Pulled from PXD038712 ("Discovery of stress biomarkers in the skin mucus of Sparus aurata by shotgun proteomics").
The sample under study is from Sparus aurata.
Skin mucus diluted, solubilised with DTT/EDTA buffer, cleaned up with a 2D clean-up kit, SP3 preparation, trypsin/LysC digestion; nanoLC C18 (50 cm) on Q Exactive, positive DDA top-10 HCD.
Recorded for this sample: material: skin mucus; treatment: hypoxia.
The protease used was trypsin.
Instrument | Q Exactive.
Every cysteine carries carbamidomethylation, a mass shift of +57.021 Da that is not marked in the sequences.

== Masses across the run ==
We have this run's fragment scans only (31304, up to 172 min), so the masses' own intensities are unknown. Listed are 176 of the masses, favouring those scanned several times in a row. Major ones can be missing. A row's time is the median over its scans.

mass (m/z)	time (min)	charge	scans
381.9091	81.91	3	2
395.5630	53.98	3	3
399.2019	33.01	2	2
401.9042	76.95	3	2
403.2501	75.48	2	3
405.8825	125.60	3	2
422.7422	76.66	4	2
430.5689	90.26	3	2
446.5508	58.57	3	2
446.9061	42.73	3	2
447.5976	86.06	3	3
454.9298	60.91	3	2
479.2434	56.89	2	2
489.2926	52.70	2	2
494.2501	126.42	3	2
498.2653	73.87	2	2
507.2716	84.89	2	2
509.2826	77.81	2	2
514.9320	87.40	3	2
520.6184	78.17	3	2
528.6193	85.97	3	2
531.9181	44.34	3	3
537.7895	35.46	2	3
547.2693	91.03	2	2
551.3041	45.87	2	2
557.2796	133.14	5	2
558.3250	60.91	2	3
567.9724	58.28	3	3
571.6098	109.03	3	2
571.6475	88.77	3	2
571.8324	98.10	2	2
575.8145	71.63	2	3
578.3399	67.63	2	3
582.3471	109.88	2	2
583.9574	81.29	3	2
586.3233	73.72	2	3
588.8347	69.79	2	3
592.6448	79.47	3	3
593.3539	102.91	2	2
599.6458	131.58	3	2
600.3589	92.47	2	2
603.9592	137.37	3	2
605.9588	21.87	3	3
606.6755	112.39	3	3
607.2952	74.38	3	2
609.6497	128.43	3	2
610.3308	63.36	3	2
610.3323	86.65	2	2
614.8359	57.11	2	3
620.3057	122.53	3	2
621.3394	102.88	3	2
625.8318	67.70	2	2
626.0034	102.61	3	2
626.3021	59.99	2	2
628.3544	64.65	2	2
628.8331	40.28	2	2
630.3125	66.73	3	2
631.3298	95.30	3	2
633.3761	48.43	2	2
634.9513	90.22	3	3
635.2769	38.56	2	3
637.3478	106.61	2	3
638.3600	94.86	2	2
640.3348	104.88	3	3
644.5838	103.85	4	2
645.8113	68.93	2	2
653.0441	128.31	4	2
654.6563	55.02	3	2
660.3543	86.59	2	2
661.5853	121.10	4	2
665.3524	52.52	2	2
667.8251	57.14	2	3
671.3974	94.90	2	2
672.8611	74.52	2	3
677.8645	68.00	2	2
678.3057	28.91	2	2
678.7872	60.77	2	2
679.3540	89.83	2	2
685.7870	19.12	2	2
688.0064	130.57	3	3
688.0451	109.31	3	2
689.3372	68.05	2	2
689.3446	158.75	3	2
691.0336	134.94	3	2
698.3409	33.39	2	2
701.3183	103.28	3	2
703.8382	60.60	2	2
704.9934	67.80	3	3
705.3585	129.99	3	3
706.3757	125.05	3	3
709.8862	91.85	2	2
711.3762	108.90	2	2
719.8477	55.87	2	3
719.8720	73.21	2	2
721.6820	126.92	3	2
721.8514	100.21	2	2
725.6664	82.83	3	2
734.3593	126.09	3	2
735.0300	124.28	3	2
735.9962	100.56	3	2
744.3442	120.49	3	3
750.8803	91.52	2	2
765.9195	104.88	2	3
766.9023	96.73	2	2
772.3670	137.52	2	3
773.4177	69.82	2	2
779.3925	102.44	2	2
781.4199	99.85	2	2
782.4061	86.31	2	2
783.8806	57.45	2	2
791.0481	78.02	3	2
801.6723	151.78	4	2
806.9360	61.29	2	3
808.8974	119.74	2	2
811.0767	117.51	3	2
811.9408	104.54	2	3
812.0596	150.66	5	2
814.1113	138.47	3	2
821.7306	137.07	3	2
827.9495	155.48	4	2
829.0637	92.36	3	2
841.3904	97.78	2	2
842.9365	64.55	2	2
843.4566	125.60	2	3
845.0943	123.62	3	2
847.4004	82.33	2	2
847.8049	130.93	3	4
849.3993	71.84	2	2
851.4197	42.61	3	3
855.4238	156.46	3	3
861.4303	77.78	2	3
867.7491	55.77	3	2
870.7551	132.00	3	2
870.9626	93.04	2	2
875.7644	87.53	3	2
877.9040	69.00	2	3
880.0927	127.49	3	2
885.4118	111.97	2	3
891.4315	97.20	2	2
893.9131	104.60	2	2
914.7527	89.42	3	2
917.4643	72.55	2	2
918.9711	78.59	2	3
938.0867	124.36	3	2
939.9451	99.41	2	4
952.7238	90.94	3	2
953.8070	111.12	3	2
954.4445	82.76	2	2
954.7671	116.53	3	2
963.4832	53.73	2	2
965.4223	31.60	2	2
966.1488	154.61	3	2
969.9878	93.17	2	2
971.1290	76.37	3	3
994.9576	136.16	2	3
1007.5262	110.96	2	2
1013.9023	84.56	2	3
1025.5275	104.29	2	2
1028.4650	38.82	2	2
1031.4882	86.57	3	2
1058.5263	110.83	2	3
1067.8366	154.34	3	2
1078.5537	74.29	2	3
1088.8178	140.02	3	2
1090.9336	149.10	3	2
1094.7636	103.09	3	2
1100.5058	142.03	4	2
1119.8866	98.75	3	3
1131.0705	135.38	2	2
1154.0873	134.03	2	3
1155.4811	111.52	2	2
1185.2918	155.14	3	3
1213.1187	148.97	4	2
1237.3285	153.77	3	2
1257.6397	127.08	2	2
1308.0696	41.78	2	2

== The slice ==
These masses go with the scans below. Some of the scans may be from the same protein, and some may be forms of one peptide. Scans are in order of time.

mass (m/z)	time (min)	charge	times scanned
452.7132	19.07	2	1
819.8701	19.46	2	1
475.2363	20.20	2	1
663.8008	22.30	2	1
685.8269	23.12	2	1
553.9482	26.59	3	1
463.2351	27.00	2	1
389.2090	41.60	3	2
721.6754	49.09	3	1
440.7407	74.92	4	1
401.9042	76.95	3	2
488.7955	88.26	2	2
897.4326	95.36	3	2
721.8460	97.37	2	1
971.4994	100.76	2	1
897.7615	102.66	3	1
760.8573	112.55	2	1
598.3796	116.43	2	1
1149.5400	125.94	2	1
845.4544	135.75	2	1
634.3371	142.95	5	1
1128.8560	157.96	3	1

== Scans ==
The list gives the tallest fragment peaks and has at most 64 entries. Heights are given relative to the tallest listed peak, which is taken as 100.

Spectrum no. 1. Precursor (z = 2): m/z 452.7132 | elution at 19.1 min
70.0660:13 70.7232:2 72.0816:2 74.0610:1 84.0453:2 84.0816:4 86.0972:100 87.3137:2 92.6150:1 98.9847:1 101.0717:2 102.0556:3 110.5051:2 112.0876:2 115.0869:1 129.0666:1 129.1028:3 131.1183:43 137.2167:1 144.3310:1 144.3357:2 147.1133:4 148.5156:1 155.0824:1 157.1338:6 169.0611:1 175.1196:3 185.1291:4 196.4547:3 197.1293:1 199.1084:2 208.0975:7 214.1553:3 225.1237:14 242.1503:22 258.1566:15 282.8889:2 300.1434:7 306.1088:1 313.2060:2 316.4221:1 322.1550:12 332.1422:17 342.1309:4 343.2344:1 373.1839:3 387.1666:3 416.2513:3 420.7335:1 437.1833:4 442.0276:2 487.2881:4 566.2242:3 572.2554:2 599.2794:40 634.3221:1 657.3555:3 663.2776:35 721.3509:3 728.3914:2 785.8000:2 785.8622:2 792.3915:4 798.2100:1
Best hit: LQPEDM[+15.9949]R (99%)
Protein: Dynein light intermediate chain (DYNC1LI2, A0A671TMC1)
Fragment matches: immonium P 70.0660; immonium E-H2O 84.0453; immonium L/I 86.0972; immonium Q 101.0717; immonium E 102.0556; immonium R-NH3 112.0876; y1 175.1196; a2 214.1553; b2-NH3 225.1237; b2 242.1503; y2-CH4SO 258.1566; y5-CH4SO(2+) 300.1434; y2 322.1550; y5(2+) 332.1422; internal-PED 342.1309; y3-CH4SO 373.1839; y6-H2O(2+) 387.1666; y3 437.1833; y4 566.2242; y5-CH4SO 599.2794; y5 663.2776

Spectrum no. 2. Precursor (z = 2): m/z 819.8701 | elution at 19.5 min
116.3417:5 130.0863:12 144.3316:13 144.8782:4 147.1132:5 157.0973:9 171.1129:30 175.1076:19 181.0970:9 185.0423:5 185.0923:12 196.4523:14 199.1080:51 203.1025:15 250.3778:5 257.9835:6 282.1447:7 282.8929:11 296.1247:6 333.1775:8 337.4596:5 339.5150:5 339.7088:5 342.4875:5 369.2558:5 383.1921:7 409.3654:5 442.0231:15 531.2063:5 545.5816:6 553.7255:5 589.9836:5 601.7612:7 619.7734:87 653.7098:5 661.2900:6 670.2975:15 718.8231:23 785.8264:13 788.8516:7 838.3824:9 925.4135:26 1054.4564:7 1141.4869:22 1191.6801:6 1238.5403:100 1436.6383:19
Best hit: TTPTPSESSSTTEGEK (99%)
Protein: Protein FAM83H-like (fam83ha, A0A671XJY7)
Fragment matches: y1-NH3 130.0863; y1 147.1132; internal-TP-CO 171.1129; a2 175.1076; internal-TP-H2O 181.0970; b2-H2O 185.0923; internal-TP 199.1080; b2 203.1025; b3-H2O 282.1447; y3 333.1775; b4-H2O 383.1921; y12(2+) 619.7734; y13-H2O(2+) 661.2900; y13(2+) 670.2975; y14(2+) 718.8231; y8 838.3824; y9 925.4135; y10 1054.4564; y11 1141.4869; y12 1238.5403; y14 1436.6383

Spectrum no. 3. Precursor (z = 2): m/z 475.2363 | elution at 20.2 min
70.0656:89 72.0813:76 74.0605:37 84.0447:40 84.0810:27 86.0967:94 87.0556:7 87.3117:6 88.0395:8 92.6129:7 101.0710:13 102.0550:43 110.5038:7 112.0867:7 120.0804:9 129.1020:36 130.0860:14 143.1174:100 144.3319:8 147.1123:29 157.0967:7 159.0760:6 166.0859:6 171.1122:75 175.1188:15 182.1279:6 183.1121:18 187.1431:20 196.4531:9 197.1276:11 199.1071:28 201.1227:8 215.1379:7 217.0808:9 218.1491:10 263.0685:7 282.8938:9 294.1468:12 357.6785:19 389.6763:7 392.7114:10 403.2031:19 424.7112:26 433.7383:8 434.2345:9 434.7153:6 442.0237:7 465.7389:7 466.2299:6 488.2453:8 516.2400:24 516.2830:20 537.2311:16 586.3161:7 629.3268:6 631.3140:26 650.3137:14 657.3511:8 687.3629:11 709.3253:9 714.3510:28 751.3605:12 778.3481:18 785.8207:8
Best hit: TPTIDQM[+15.9949]K (99%)
Protein: Mitogen-activated protein kinase (MAPK1, A0A671U9D9)
Fragment matches: immonium P 70.0656; a1 74.0605; immonium Q-NH3 84.0447; immonium K-NH3 84.0810; immonium L/I 86.0967; immonium D 88.0395; immonium Q 101.0710; y1-H2O 129.1020; y1-NH3 130.0860; y1 147.1123; a2 171.1122; b2 199.1071; y2 294.1468; y7-CH4SO(2+) 392.7114; y7(2+) 424.7112; precursor-H2O(2+) 466.2299; y4 537.2311; y5-CH4SO 586.3161; y5 650.3137; y6-CH4SO 687.3629; y6 751.3605

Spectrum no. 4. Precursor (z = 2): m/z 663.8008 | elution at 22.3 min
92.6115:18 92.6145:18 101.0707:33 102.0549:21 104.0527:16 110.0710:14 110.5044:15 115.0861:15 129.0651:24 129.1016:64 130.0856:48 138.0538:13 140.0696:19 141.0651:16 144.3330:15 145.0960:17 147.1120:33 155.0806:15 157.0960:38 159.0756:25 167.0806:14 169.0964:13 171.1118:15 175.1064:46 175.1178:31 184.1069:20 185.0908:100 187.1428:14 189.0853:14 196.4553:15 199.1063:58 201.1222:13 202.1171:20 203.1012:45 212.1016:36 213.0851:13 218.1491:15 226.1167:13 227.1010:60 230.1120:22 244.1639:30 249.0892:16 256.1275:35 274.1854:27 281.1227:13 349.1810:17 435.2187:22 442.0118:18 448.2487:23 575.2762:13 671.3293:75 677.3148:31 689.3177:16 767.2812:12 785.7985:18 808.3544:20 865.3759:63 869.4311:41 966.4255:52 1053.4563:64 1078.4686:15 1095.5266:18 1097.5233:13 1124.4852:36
Best hit: TTASTGMNDVSSR (99%)
Protein: Kinesin family member 16B (KIF16B, A0A671VVF4)
Fragment matches: immonium M 104.0527; a2 175.1064; y1 175.1178; b2-H2O 185.0908; b2 203.1012; b3-H2O 256.1275; y3 349.1810; y4 448.2487; y6 677.3148; y7 808.3544; y8 865.3759; y9 966.4255; y10 1053.4563; y11 1124.4852

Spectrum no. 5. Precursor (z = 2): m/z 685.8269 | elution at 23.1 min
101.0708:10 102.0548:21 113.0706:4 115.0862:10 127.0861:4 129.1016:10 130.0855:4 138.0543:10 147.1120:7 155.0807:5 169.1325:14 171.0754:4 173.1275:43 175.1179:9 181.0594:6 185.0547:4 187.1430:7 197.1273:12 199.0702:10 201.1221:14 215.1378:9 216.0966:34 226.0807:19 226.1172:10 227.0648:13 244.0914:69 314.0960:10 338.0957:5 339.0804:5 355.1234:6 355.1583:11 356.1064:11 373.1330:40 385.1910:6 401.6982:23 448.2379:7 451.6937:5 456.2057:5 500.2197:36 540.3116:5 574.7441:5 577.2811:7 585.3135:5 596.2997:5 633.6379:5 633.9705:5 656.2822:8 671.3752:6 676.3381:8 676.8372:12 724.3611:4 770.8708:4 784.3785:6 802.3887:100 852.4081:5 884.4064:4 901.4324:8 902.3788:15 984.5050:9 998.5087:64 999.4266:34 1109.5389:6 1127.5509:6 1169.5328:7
Best hit: NEEPVPQETAEK (99%)
Protein: Protein FAM83H-like (fam83ha, A0A671XJY7)
Fragment matches: immonium Q 101.0708; immonium E 102.0548; y1-H2O 129.1016; y1-NH3 130.0855; y1 147.1120; internal-PV-CO 169.1325; internal-PV 197.1273; a2 216.0966; b2-H2O 226.0807; internal-PQ 226.1172; b2-NH3 227.0648; b2 244.0914; b3-H2O 355.1234; internal-PQE 355.1583; b3-NH3 356.1064; b3 373.1330; y7(2+) 401.6982; y4 448.2379; internal-PQET 456.2057; y5 577.2811; internal-PQETAE 656.2822; y7-H2O 784.3785; y7 802.3887; y9 998.5087; y10-H2O 1109.5389; y10 1127.5509

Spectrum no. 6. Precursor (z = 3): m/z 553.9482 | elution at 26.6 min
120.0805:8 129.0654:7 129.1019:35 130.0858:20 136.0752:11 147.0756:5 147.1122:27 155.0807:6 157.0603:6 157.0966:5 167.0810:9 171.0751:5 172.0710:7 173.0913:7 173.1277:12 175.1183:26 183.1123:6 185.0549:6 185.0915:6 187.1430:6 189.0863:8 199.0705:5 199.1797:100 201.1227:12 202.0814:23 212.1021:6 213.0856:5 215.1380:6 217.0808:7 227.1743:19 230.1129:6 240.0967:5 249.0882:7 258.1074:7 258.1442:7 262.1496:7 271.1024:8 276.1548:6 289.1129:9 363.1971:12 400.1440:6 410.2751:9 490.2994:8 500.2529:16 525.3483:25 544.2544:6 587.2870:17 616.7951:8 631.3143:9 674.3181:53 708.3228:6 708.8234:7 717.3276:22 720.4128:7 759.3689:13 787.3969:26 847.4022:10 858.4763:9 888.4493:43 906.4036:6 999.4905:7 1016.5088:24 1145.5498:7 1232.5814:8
Best hit: LISNSEQTLSSHTSR (99%)
Protein: tRNA (guanine(10)-N(2))-methyltransferase TRMT11 (TRMT11, A0A671X4H8)
Fragment matches: internal-TS-H2O 171.0751; internal-IS-CO 173.1277; y1 175.1183; internal-IS-H2O 183.1123; internal-TL-CO 187.1430; internal-TS 189.0863; internal-SE-H2O 199.0705; a2 199.1797; internal-IS 201.1227; internal-SN 202.0814; internal-QT-H2O 212.1021; internal-TL 215.1380; internal-SE 217.0808; b2 227.1743; internal-QT 230.1129; internal-EQ-H2O 240.0967; internal-EQ 258.1074; y2 262.1496; internal-SNS-H2O 271.1024; internal-SNS 289.1129; y3 363.1971; y4 500.2529; y5 587.2870; y11(2+) 616.7951; y6 674.3181; y13-H2O(2+) 708.3228; y13-NH3(2+) 708.8234; y13(2+) 717.3276; y7 787.3969; y8 888.4493; y9 1016.5088; y10 1145.5498; y11 1232.5814

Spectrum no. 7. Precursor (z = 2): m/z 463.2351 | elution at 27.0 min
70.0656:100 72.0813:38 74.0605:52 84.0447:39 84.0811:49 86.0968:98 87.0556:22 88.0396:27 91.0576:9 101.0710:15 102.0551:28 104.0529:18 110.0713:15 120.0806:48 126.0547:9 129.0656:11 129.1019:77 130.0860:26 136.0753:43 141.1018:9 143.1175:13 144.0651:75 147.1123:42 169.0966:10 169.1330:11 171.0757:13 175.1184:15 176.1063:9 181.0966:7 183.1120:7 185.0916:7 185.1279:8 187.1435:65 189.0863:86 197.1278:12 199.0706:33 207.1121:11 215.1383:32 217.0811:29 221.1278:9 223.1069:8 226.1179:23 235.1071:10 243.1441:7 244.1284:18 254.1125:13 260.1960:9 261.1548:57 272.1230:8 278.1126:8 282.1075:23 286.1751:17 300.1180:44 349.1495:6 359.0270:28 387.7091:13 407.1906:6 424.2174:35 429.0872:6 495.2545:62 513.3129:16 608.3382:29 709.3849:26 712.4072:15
Best hit: DTTLAYNK (99%)
Protein: Complement C1q-like protein 4 (LOC115589661, A0A671VX03)
Fragment matches: immonium T 74.0605; immonium K-NH3 84.0811; immonium L/I 86.0968; immonium N 87.0556; a1 88.0396; y1-H2O 129.1019; y1-NH3 130.0860; immonium Y 136.0753; y1 147.1123; a2 189.0863; b2-H2O 199.0706; b2 217.0811; y2-H2O 243.1441; y2-NH3 244.1284; y2 261.1548; internal-TLA 286.1751; b3-H2O 300.1180; internal-AYN 349.1495; y3-NH3 407.1906; y3 424.2174; y4 495.2545; y5 608.3382; y6 709.3849

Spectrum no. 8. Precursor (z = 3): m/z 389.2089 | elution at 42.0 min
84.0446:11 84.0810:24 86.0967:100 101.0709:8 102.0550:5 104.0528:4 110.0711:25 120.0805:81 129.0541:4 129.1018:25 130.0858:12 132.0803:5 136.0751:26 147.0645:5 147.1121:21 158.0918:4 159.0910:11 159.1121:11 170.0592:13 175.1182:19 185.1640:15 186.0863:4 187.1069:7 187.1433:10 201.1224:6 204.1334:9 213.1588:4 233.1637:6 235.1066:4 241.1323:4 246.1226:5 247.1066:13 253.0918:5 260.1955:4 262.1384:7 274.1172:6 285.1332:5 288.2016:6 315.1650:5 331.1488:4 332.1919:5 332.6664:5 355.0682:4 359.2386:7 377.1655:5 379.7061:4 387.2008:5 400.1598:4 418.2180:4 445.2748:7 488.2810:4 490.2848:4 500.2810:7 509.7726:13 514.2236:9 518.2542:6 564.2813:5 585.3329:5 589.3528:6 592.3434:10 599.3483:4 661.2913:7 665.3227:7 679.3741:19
Best hit: FNRYPEALR (99%)
Protein: 26S proteasome non-ATPase regulatory subunit 2 (PSMD2, A0A671XK60)
Fragment matches: immonium E-H2O 84.0446; immonium L/I 86.0967; immonium E 102.0550; immonium F 120.0805; immonium Y 136.0751; y1-NH3 158.0918; y1 175.1182; y2 288.2016; y3 359.2386; b3 418.2180; y4 488.2810; y8(2+) 509.7726; y5 585.3329

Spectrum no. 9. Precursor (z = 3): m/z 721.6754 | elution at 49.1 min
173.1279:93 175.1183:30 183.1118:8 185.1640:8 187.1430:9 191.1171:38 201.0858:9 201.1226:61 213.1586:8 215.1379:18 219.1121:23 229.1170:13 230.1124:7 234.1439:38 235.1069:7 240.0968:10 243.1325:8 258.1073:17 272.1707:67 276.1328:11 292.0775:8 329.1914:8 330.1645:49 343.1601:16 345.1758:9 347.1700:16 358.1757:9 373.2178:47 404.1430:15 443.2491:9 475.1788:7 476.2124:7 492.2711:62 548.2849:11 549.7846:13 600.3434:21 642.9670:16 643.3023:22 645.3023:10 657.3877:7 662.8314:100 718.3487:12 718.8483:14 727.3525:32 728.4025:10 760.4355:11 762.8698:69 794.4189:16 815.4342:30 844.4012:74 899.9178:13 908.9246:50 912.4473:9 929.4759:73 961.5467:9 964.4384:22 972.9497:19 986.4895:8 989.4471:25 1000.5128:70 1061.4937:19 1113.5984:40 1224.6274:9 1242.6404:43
Best hit: AFQEYAEPEDATPASPQRR (99%)
Protein: Dynein light intermediate chain (DYNC1LI2, A0A671TMC1)
Fragment matches: y1 175.1183; a2 191.1171; b2 219.1121; b3 347.1700; b4 476.2124; y9(2+) 492.2711; y10(2+) 549.7846; y12(2+) 662.8314; y13-H2O(2+) 718.3487; y13-H2O(2+) M+1 718.8483; y13(2+) 727.3525; y14(2+) 762.8698; y7-NH3 794.4189; y15(2+) 844.4012; y16-H2O(2+) 899.9178; y16(2+) 908.9246; y17-NH3(2+) 964.4384; y17(2+) 972.9497
Probably mixed in: TVELANSQNITPR (2+), giving b2 201.1226; y2 272.1707; b3 330.1645; y3 373.2178; b4 443.2491; y5 600.3434; y6 728.4025; y7 815.4342; y8 929.4759; y9 1000.5128; y10 1113.5984; y11 1242.6404

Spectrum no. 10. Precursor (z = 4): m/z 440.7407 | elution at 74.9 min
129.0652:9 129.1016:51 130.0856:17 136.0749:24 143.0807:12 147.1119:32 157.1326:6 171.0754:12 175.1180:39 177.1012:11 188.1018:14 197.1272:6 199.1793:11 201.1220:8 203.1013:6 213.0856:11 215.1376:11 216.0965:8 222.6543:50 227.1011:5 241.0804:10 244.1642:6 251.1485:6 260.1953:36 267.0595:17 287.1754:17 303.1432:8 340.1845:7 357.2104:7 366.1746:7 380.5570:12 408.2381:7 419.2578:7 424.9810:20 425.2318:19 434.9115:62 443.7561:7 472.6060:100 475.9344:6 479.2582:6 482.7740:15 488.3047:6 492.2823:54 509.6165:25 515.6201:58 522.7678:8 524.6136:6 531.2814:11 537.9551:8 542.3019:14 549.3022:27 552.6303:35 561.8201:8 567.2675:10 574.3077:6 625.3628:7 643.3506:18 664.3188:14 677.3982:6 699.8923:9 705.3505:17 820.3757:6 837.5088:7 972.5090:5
Best hit: NTELYRPALEELRR (99%)
Protein: 26S proteasome non-ATPase regulatory subunit 2 (PSMD2, A0A671XK60)
Fragment matches: immonium Y 136.0749; y1 175.1180; a2 188.1018; b2 216.0965; y3(2+) 222.6543; y4(2+) 287.1754; y9(3+) 380.5570; y6(2+) 408.2381; y10(3+) 434.9115; y7(2+) 443.7561; y11(3+) 472.6060; y8(2+) 492.2823; y12(3+) 515.6201; y13(3+) 549.3022; y9-NH3(2+) 561.8201; y10-NH3(2+) 643.3506; y11-NH3(2+) 699.8923

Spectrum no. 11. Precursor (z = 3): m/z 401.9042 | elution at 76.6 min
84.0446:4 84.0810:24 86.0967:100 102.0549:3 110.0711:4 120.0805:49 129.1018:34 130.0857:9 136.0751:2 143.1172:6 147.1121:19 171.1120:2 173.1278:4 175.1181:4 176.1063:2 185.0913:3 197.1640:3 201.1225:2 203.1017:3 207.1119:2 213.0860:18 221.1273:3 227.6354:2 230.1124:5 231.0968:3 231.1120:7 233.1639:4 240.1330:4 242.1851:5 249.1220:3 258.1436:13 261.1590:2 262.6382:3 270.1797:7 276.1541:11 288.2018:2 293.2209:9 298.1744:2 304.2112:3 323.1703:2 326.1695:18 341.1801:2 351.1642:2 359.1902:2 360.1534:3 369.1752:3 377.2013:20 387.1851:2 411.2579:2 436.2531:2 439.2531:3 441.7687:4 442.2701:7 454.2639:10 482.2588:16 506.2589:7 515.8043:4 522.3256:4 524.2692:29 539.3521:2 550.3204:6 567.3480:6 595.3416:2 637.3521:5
Best hit: LKPDLLFTEK (99%)
Protein: T-complex protein 1 subunit gamma (CCT3, A0A671URF2)
Fragment matches: immonium E-H2O 84.0446; immonium K-NH3 84.0810; immonium L/I 86.0967; immonium E 102.0549; immonium F 120.0805; y1-H2O 129.1018; y1-NH3 130.0857; y1 147.1121; internal-PD-CO 185.0913; internal-TE-CO 203.1017; internal-PD 213.0860; internal-FT-CO 221.1273; b4(2+) 227.6354; internal-TE 231.0968; internal-FT-H2O 231.1120; internal-LF-CO 233.1639; b2 242.1851; internal-FT 249.1220; y2-H2O 258.1436; internal-LF 261.1590; y4(2+) 262.6382; y2 276.1541; internal-PDL 326.1695; internal-KPD 341.1801; y3-H2O 359.1902; y3 377.2013; b4-H2O 436.2531; internal-PDLL 439.2531; b4 454.2639; y4-H2O 506.2589; y4 524.2692; a5 539.3521; b5-NH3 550.3204; b5 567.3480; y5 637.3521

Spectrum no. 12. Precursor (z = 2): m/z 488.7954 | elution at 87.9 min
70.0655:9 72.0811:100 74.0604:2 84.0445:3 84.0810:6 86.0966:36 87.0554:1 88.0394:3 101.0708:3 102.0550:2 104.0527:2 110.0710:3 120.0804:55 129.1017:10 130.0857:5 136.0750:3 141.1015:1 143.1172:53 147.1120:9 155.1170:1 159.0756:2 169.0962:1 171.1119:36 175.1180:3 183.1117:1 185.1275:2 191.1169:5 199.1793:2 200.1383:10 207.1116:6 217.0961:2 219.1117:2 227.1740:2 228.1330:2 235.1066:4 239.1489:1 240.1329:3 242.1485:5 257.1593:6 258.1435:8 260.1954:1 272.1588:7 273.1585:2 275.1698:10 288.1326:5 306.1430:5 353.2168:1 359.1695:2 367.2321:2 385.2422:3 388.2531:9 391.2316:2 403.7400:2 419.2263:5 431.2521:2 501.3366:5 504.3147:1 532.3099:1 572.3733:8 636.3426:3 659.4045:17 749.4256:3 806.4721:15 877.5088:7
Best hit: VAFSALLQK (99%)
Protein: Complement C1q-like protein 4 (LOC115589661, A0A671VX03)
Fragment matches: immonium V 72.0811; immonium Q-NH3 84.0445; immonium K-NH3 84.0810; immonium L/I 86.0966; immonium Q 101.0708; immonium F 120.0804; y1-H2O 129.1017; y1-NH3 130.0857; a2 143.1172; y1 147.1120; internal-SA 159.0756; b2 171.1119; internal-AL 185.1275; internal-AF-CO 191.1169; internal-LL-CO 199.1793; internal-FS-CO 207.1116; internal-FS-H2O 217.0961; internal-AF 219.1117; internal-LL 227.1740; internal-FS 235.1066; internal-LQ 242.1485; y2-H2O 257.1593; y2-NH3 258.1435; internal-SAL 272.1588; y2 275.1698; internal-AFS-H2O 288.1326; internal-AFS 306.1430; internal-SALL 385.2422; y3 388.2531; y7(2+) 403.7400; internal-FSAL 419.2263; y4 501.3366; y5 572.3733; y6 659.4045; y7 806.4721; y8 877.5088

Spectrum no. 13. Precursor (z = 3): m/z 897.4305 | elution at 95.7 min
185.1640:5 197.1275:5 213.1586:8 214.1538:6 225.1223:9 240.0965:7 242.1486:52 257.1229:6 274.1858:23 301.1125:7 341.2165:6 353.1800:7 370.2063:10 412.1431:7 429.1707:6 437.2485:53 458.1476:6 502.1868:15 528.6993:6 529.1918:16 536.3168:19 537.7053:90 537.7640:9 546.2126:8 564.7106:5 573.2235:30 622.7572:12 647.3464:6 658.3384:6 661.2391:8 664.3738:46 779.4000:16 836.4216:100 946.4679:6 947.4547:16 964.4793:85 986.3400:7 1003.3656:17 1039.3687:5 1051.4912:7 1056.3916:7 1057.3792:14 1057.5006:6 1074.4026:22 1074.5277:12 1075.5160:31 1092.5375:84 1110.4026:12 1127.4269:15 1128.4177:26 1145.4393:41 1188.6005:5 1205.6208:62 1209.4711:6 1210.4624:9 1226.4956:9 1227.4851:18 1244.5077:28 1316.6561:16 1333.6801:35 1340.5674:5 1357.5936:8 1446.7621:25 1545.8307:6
Best hit: TGSDNADNGGNAAVLQLQQGDQVYVR (99%)
Protein: Complement C1q-like protein 4 (LOC115589661, A0A671VX03)
Fragment matches: internal-VL-CO 185.1640; internal-VL 213.1586; internal-LQ-CO 214.1538; internal-LQ 242.1486; internal-QQ 257.1229; y2 274.1858; internal-DNA 301.1125; internal-VLQ 341.2165; internal-QLQ 370.2063; internal-QQGD 429.1707; y3 437.2485; b5-NH3 458.1476; b6-NH3 529.1918; y4 536.3168; y9-H2O(2+) 537.7640; b6 546.2126; y5-NH3 647.3464; y11-H2O(2+) 658.3384; b7 661.2391; y5 664.3738; y6 779.4000; y7 836.4216; y8-H2O 946.4679; y8-NH3 947.4547; y8 964.4793; b11-NH3 986.3400; b11 1003.3656; b12-H2O 1056.3916; b12-NH3 1057.3792; b12 1074.4026; y9-H2O 1074.5277; y9-NH3 1075.5160; y9 1092.5375; b13-H2O 1127.4269; b13-NH3 1128.4177; b13 1145.4393; y10-NH3 1188.6005; y10 1205.6208; b14-H2O 1226.4956; b14-NH3 1227.4851; b14 1244.5077; y11-NH3 1316.6561; y11 1333.6801; b15-NH3 1340.5674; b15 1357.5936; y12 1446.7621; y13 1545.8307

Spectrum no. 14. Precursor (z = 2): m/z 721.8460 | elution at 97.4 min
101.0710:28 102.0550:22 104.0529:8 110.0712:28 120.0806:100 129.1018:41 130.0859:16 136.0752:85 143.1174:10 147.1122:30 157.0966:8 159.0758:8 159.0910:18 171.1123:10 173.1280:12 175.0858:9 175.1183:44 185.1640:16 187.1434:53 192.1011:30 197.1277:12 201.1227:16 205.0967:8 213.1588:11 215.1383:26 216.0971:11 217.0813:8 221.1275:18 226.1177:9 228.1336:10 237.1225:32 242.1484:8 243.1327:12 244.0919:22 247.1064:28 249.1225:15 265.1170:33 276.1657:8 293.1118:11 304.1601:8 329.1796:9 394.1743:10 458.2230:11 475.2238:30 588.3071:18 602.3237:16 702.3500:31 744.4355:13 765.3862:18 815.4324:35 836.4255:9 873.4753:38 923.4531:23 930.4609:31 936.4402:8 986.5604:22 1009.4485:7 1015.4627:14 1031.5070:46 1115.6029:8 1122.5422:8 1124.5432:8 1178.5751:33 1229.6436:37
Best hit: YTFTDLNLGNER (99%)
Protein: Trafficking protein particle complex subunit 8 (TRAPPC8, A0A671Y476)
Fragment matches: immonium E 102.0550; immonium F 120.0806; immonium Y 136.0752; internal-LG-CO 143.1174; internal-LG 171.1123; y1 175.1183; internal-NE-CO 216.0971; internal-TD 217.0813; internal-TF-CO 221.1275; internal-LN 228.1336; a2 237.1225; internal-NE 244.0919; b2-H2O 247.1064; internal-TF 249.1225; b2 265.1170; y2 304.1601; b3-H2O 394.1743; y4 475.2238; y5 588.3071; y6 702.3500; y7 815.4324; y8 930.4609; y9 1031.5070; y10 1178.5751
Probably mixed in: TINEIENQILTR (2+), giving b2 215.1383; y2 276.1657; b3 329.1796; b4 458.2230; y6 744.4355; y7 873.4753; y8 986.5604; y9 1115.6029; y10 1229.6436

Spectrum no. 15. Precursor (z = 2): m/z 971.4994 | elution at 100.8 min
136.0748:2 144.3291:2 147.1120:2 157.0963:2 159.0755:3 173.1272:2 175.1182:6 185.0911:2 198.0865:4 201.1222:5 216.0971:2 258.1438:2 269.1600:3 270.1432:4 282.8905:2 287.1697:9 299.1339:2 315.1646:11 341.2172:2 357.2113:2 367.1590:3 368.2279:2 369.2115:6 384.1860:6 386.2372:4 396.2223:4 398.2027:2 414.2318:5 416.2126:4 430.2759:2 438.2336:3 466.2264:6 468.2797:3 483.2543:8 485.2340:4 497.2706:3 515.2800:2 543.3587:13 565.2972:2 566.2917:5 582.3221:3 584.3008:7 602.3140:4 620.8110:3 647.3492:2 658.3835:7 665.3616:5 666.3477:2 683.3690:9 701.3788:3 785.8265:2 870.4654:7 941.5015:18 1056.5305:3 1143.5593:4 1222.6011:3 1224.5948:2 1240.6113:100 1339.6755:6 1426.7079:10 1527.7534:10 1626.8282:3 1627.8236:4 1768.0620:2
Best hit: unidentified

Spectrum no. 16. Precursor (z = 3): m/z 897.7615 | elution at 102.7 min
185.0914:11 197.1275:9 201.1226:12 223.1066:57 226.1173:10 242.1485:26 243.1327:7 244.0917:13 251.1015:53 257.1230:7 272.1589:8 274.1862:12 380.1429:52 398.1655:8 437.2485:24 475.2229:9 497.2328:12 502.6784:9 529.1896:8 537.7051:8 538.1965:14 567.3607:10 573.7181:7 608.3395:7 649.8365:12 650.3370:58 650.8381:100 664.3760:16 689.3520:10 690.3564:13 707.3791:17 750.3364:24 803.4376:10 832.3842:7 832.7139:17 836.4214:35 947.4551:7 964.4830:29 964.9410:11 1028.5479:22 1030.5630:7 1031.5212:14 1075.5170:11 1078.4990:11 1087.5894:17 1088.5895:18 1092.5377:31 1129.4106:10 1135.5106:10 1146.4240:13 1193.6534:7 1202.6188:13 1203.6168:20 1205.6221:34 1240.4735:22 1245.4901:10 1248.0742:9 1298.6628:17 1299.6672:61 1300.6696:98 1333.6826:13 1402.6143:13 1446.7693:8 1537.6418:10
Relative to scan 13, this peptide measures about 0.99 Da heavier. Shared peaks include that scan's y3, y5, y7, y8, y9, y10, y11 and y12. Shifted by that mass: that scan's b13 to 1146.4240, b14 to 1245.4901.
Best hit: TGSDNADN[+0.9840]GGNAAVLQLQQGDQVYVR (65%) or TGSDN[+0.9840]ADNGGNAAVLQLQQGDQVYVR (15%) or TGSDNADNGGN[+0.9840]AAVLQLQQGDQVYVR (5%) or none of these (15%)
The peaks do not settle the modification site.
Protein: Complement C1q-like protein 4 (LOC115589661, A0A671VX03)
Fragment matches under the best match: internal-AAV 242.1485; internal-NAA 257.1230; y2 274.1862; y3 437.2485; b6-NH3 529.1896; y5 664.3760; y7 836.4214; y8-NH3 947.4551; y8 964.4830; y9-NH3 1075.5170; y9 1092.5377; b13 1146.4240; y10 1205.6221; b14 1245.4901; y11 1333.6826; y12 1446.7693

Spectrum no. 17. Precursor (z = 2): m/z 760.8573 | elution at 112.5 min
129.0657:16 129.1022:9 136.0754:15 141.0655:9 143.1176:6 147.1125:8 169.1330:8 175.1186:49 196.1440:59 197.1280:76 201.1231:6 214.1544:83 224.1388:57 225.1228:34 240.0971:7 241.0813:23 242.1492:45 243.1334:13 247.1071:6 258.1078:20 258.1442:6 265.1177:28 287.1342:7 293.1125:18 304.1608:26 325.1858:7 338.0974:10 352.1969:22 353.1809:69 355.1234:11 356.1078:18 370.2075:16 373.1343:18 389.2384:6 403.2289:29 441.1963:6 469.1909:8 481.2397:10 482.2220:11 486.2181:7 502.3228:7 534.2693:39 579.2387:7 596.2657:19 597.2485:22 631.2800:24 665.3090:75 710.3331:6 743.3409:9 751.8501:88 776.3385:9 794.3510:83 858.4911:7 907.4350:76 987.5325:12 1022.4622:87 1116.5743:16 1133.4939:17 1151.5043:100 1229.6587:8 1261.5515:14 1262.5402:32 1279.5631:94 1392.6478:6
Best hit: QLQEDLEMMVER (99%)
Protein: 26S proteasome non-ATPase regulatory subunit 2 (PSMD2, A0A671XK60)
Fragment matches: y1 175.1186; a2 214.1544; b2-H2O 224.1388; b2-NH3 225.1228; internal-QE-H2O 240.0971; b2 242.1492; internal-LE 243.1334; internal-QE 258.1078; y2-NH3 287.1342; y2 304.1608; b3-H2O 352.1969; b3-NH3 353.1809; internal-QED-H2O 355.1234; b3 370.2075; internal-QED 373.1343; y3 403.2289; b4-H2O 481.2397; b4-NH3 482.2220; internal-LQED 486.2181; y4 534.2693; b5-H2O 596.2657; b5-NH3 597.2485; y10-H2O(2+) 631.2800; y5 665.3090; b6-NH3 710.3331; precursor-H2O(2+) 751.8501; y6-H2O 776.3385; y6 794.3510; y7 907.4350; y8 1022.4622; y9-H2O 1133.4939; y9 1151.5043; y10-H2O 1261.5515; y10-NH3 1262.5402; y10 1279.5631; y11 1392.6478

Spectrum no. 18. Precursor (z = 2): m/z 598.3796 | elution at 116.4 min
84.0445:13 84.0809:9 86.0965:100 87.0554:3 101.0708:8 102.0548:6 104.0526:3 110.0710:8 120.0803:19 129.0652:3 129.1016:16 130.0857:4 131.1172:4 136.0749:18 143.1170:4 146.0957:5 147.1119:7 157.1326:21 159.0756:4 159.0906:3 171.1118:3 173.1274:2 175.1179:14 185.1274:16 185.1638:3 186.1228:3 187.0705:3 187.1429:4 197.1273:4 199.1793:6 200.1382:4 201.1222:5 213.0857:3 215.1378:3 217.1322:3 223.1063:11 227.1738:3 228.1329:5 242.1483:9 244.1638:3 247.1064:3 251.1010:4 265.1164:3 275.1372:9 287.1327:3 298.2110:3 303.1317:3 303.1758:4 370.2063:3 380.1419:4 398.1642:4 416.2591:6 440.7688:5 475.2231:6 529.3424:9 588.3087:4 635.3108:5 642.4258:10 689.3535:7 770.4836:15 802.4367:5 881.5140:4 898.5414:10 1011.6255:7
Best hit: AILQQILLQR (99%)
Protein: TBC1 domain family member 1 (TBC1D1, A0A671TLG7)
Fragment matches: immonium Q-NH3 84.0445; immonium L/I 86.0965; immonium Q 101.0708; a2 157.1326; y1 175.1179; b2 185.1274; internal-IL-CO 199.1793; internal-IL 227.1738; internal-LQ 242.1483; b3 298.2110; y2 303.1758; internal-LQQ 370.2063; y3 416.2591; y4 529.3424; y5 642.4258; y6 770.4836; y7-NH3 881.5140; y7 898.5414; y8 1011.6255

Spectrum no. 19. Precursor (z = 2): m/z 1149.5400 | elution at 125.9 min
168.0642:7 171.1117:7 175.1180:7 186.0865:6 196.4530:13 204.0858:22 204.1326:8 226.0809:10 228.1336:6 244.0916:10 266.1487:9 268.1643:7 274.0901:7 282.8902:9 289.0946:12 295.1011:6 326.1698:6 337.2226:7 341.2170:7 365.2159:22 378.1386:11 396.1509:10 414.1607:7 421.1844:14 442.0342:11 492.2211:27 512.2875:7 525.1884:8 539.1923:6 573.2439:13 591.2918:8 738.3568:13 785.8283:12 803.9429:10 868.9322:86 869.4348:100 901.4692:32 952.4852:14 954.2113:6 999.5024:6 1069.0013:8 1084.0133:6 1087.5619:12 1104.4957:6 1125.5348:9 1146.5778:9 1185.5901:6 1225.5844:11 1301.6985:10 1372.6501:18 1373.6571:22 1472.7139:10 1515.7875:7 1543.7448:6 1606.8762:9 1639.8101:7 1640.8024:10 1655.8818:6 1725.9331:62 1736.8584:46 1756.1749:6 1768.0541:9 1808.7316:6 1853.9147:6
Best hit: unknown

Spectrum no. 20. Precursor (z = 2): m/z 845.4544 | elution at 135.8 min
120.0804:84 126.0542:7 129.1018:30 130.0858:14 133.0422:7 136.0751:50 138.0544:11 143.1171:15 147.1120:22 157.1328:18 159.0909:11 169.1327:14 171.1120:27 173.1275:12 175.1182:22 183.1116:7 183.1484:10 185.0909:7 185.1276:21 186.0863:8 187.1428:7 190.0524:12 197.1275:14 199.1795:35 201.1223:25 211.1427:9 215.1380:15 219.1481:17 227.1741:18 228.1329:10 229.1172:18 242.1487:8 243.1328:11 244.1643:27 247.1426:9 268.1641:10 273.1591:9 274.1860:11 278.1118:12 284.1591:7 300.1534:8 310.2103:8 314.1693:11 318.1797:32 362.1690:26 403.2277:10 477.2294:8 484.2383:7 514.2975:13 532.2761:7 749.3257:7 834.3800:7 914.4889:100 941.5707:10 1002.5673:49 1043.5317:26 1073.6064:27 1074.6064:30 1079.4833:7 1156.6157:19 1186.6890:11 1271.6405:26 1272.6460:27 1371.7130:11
Best hit: [+42.0106]-M[+15.9949]FGQQVLVLNQNIK (60%) or none of these (40%)
Protein: T-complex protein 1 subunit gamma (CCT3, A0A671URF2), if the peptide is right
Fragment matches: immonium F 120.0804; y1-H2O 129.1018; y1-NH3 130.0858; y1 147.1120; b1 190.0524; b6 749.3257; y8 941.5707

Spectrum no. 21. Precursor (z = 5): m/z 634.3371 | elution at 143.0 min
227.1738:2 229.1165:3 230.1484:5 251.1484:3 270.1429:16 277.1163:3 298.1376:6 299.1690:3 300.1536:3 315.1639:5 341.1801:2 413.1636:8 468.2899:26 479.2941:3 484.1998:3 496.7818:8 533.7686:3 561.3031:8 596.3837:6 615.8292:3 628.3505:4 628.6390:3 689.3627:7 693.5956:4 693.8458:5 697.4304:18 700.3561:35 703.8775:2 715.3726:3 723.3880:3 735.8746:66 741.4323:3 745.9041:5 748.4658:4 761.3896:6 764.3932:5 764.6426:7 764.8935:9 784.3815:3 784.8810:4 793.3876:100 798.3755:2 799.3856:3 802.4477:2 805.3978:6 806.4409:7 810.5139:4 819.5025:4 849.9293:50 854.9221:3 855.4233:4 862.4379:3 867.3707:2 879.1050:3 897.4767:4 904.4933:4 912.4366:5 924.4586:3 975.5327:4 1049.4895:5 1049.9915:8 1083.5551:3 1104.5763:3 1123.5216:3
Best hit: IGILHENFTTVRPEDPFEDFITKPPVR (90%)
Protein: Dynein light intermediate chain (DYNC1LI2, A0A671TMC1)
Fragment matches: y4 468.2899; y8(2+) 479.2941; y5 596.3837; y6 697.4304; y12(2+) 723.3880; y7 810.5139; y23(3+) 924.4586

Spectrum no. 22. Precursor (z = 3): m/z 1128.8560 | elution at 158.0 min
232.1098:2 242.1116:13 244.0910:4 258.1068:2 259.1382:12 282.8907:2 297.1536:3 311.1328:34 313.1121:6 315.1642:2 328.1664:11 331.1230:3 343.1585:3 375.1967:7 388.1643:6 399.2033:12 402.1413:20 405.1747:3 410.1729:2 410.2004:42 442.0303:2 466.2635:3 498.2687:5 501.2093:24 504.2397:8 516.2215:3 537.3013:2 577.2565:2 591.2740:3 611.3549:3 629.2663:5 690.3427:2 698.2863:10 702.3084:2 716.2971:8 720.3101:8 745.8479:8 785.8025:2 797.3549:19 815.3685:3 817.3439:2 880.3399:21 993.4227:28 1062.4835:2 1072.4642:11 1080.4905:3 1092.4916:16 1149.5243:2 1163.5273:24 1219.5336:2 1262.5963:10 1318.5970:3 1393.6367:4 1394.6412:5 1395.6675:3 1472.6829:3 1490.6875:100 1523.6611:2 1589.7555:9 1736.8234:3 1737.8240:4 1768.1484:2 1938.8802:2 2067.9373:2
Best hit: [+42.0106]-AQCVQSVQEFVQDSFVPMVAVLCSEEAER (99%)
Protein: Trafficking protein particle complex subunit 8 (TRAPPC8, A0A671Y476)
Fragment matches: b2 242.1116; internal-QD 244.0910; internal-QE 258.1068; internal-VQS-H2O 297.1536; internal-QDS-H2O 313.1121; internal-VQS 315.1642; internal-VPM 328.1664; internal-QDS 331.1230; internal-VQD 343.1585; y3 375.1967; internal-QCV 388.1643; internal-PMVA 399.2033; b3 402.1413; internal-QEF 405.1747; internal-PMVAV 498.2687; b4 501.2093; y4 504.2397; internal-QCVQ 516.2215; internal-PMVAVL 611.3549; b5 629.2663; b6-H2O 698.2863; b6 716.2971; y6 720.3101; y13(2+) 745.8479; b7-H2O 797.3549; b7 815.3685; y7 880.3399; y8 993.4227; b9 1072.4642; y9 1092.4916; y10 1163.5273; b10 1219.5336; y11 1262.5963; b11 1318.5970; y12 1393.6367; y12 M+1 1394.6412; y13-H2O 1472.6829; y13 1490.6875; y14 1589.7555; y15 1736.8234; y15 M+1 1737.8240; y17 1938.8802

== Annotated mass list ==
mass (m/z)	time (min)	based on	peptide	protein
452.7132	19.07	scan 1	LQPEDM[+15.9949]R	DYNC1LI2
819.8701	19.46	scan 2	TTPTPSESSSTTEGEK	fam83ha
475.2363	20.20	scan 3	TPTIDQM[+15.9949]K	MAPK1
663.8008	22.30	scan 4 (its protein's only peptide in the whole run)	TTASTGMNDVSSR	KIF16B (rests on one peptide)
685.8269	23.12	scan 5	NEEPVPQETAEK	fam83ha
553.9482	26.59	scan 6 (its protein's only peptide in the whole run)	LISNSEQTLSSHTSR	TRMT11 (rests on one peptide)
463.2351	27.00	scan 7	DTTLAYNK	Complement C1q-like protein 4 (A0A671VX03)
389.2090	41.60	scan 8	FNRYPEALR	PSMD2
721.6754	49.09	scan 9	AFQEYAEPEDATPASPQRR	DYNC1LI2
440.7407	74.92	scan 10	NTELYRPALEELRR	PSMD2
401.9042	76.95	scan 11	LKPDLLFTEK	CCT3
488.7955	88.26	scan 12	VAFSALLQK	Complement C1q-like protein 4 (A0A671VX03)
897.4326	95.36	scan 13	TGSDNADNGGNAAVLQLQQGDQVYVR	Complement C1q-like protein 4 (A0A671VX03)
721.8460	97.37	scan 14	YTFTDLNLGNER	TRAPPC8
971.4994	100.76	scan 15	no label	-
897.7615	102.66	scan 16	TGSDNADN[+0.9840]GGNAAVLQLQQGDQVYVR (site uncertain)	Complement C1q-like protein 4 (A0A671VX03)
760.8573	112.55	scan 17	QLQEDLEMMVER	PSMD2
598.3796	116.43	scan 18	AILQQILLQR	TBC1D1
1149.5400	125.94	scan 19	no label	-
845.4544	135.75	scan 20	[+42.0106]-M[+15.9949]FGQQVLVLNQNIK (uncertain)	CCT3, if the peptide is right
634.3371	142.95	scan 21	IGILHENFTTVRPEDPFEDFITKPPVR	DYNC1LI2
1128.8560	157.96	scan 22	[+42.0106]-AQCVQSVQEFVQDSFVPMVAVLCSEEAER	TRAPPC8

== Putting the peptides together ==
- Scans 1, 9 and 21: 3 peptides of Dynein light intermediate chain (DYNC1LI2, A0A671TMC1). These scans cover residues 158-164, 173-191 and 311-337 of its 494 residues.
- Scans 2 and 5: 2 peptides of Protein FAM83H-like (fam83ha, A0A671XJY7). These scans cover residues 668-683 and 910-921 of its 1568 residues.
- Scans 7, 12, 13 and 16: 3 peptides of Complement C1q-like protein 4 (LOC115589661, A0A671VX03). These scans cover residues 9-17, 27-34 and 91-116 of its 138 residues.
- Scans 8, 10 and 17: 3 peptides of 26S proteasome non-ATPase regulatory subunit 2 (PSMD2, A0A671XK60). These scans cover residues 18-29, 34-47 and 226-234 of its 877 residues.
- Scans 14 and 22: 2 peptides of Trafficking protein particle complex subunit 8 (TRAPPC8, A0A671Y476). These scans cover residues 2-30 and 1148-1159 of its 1416 residues.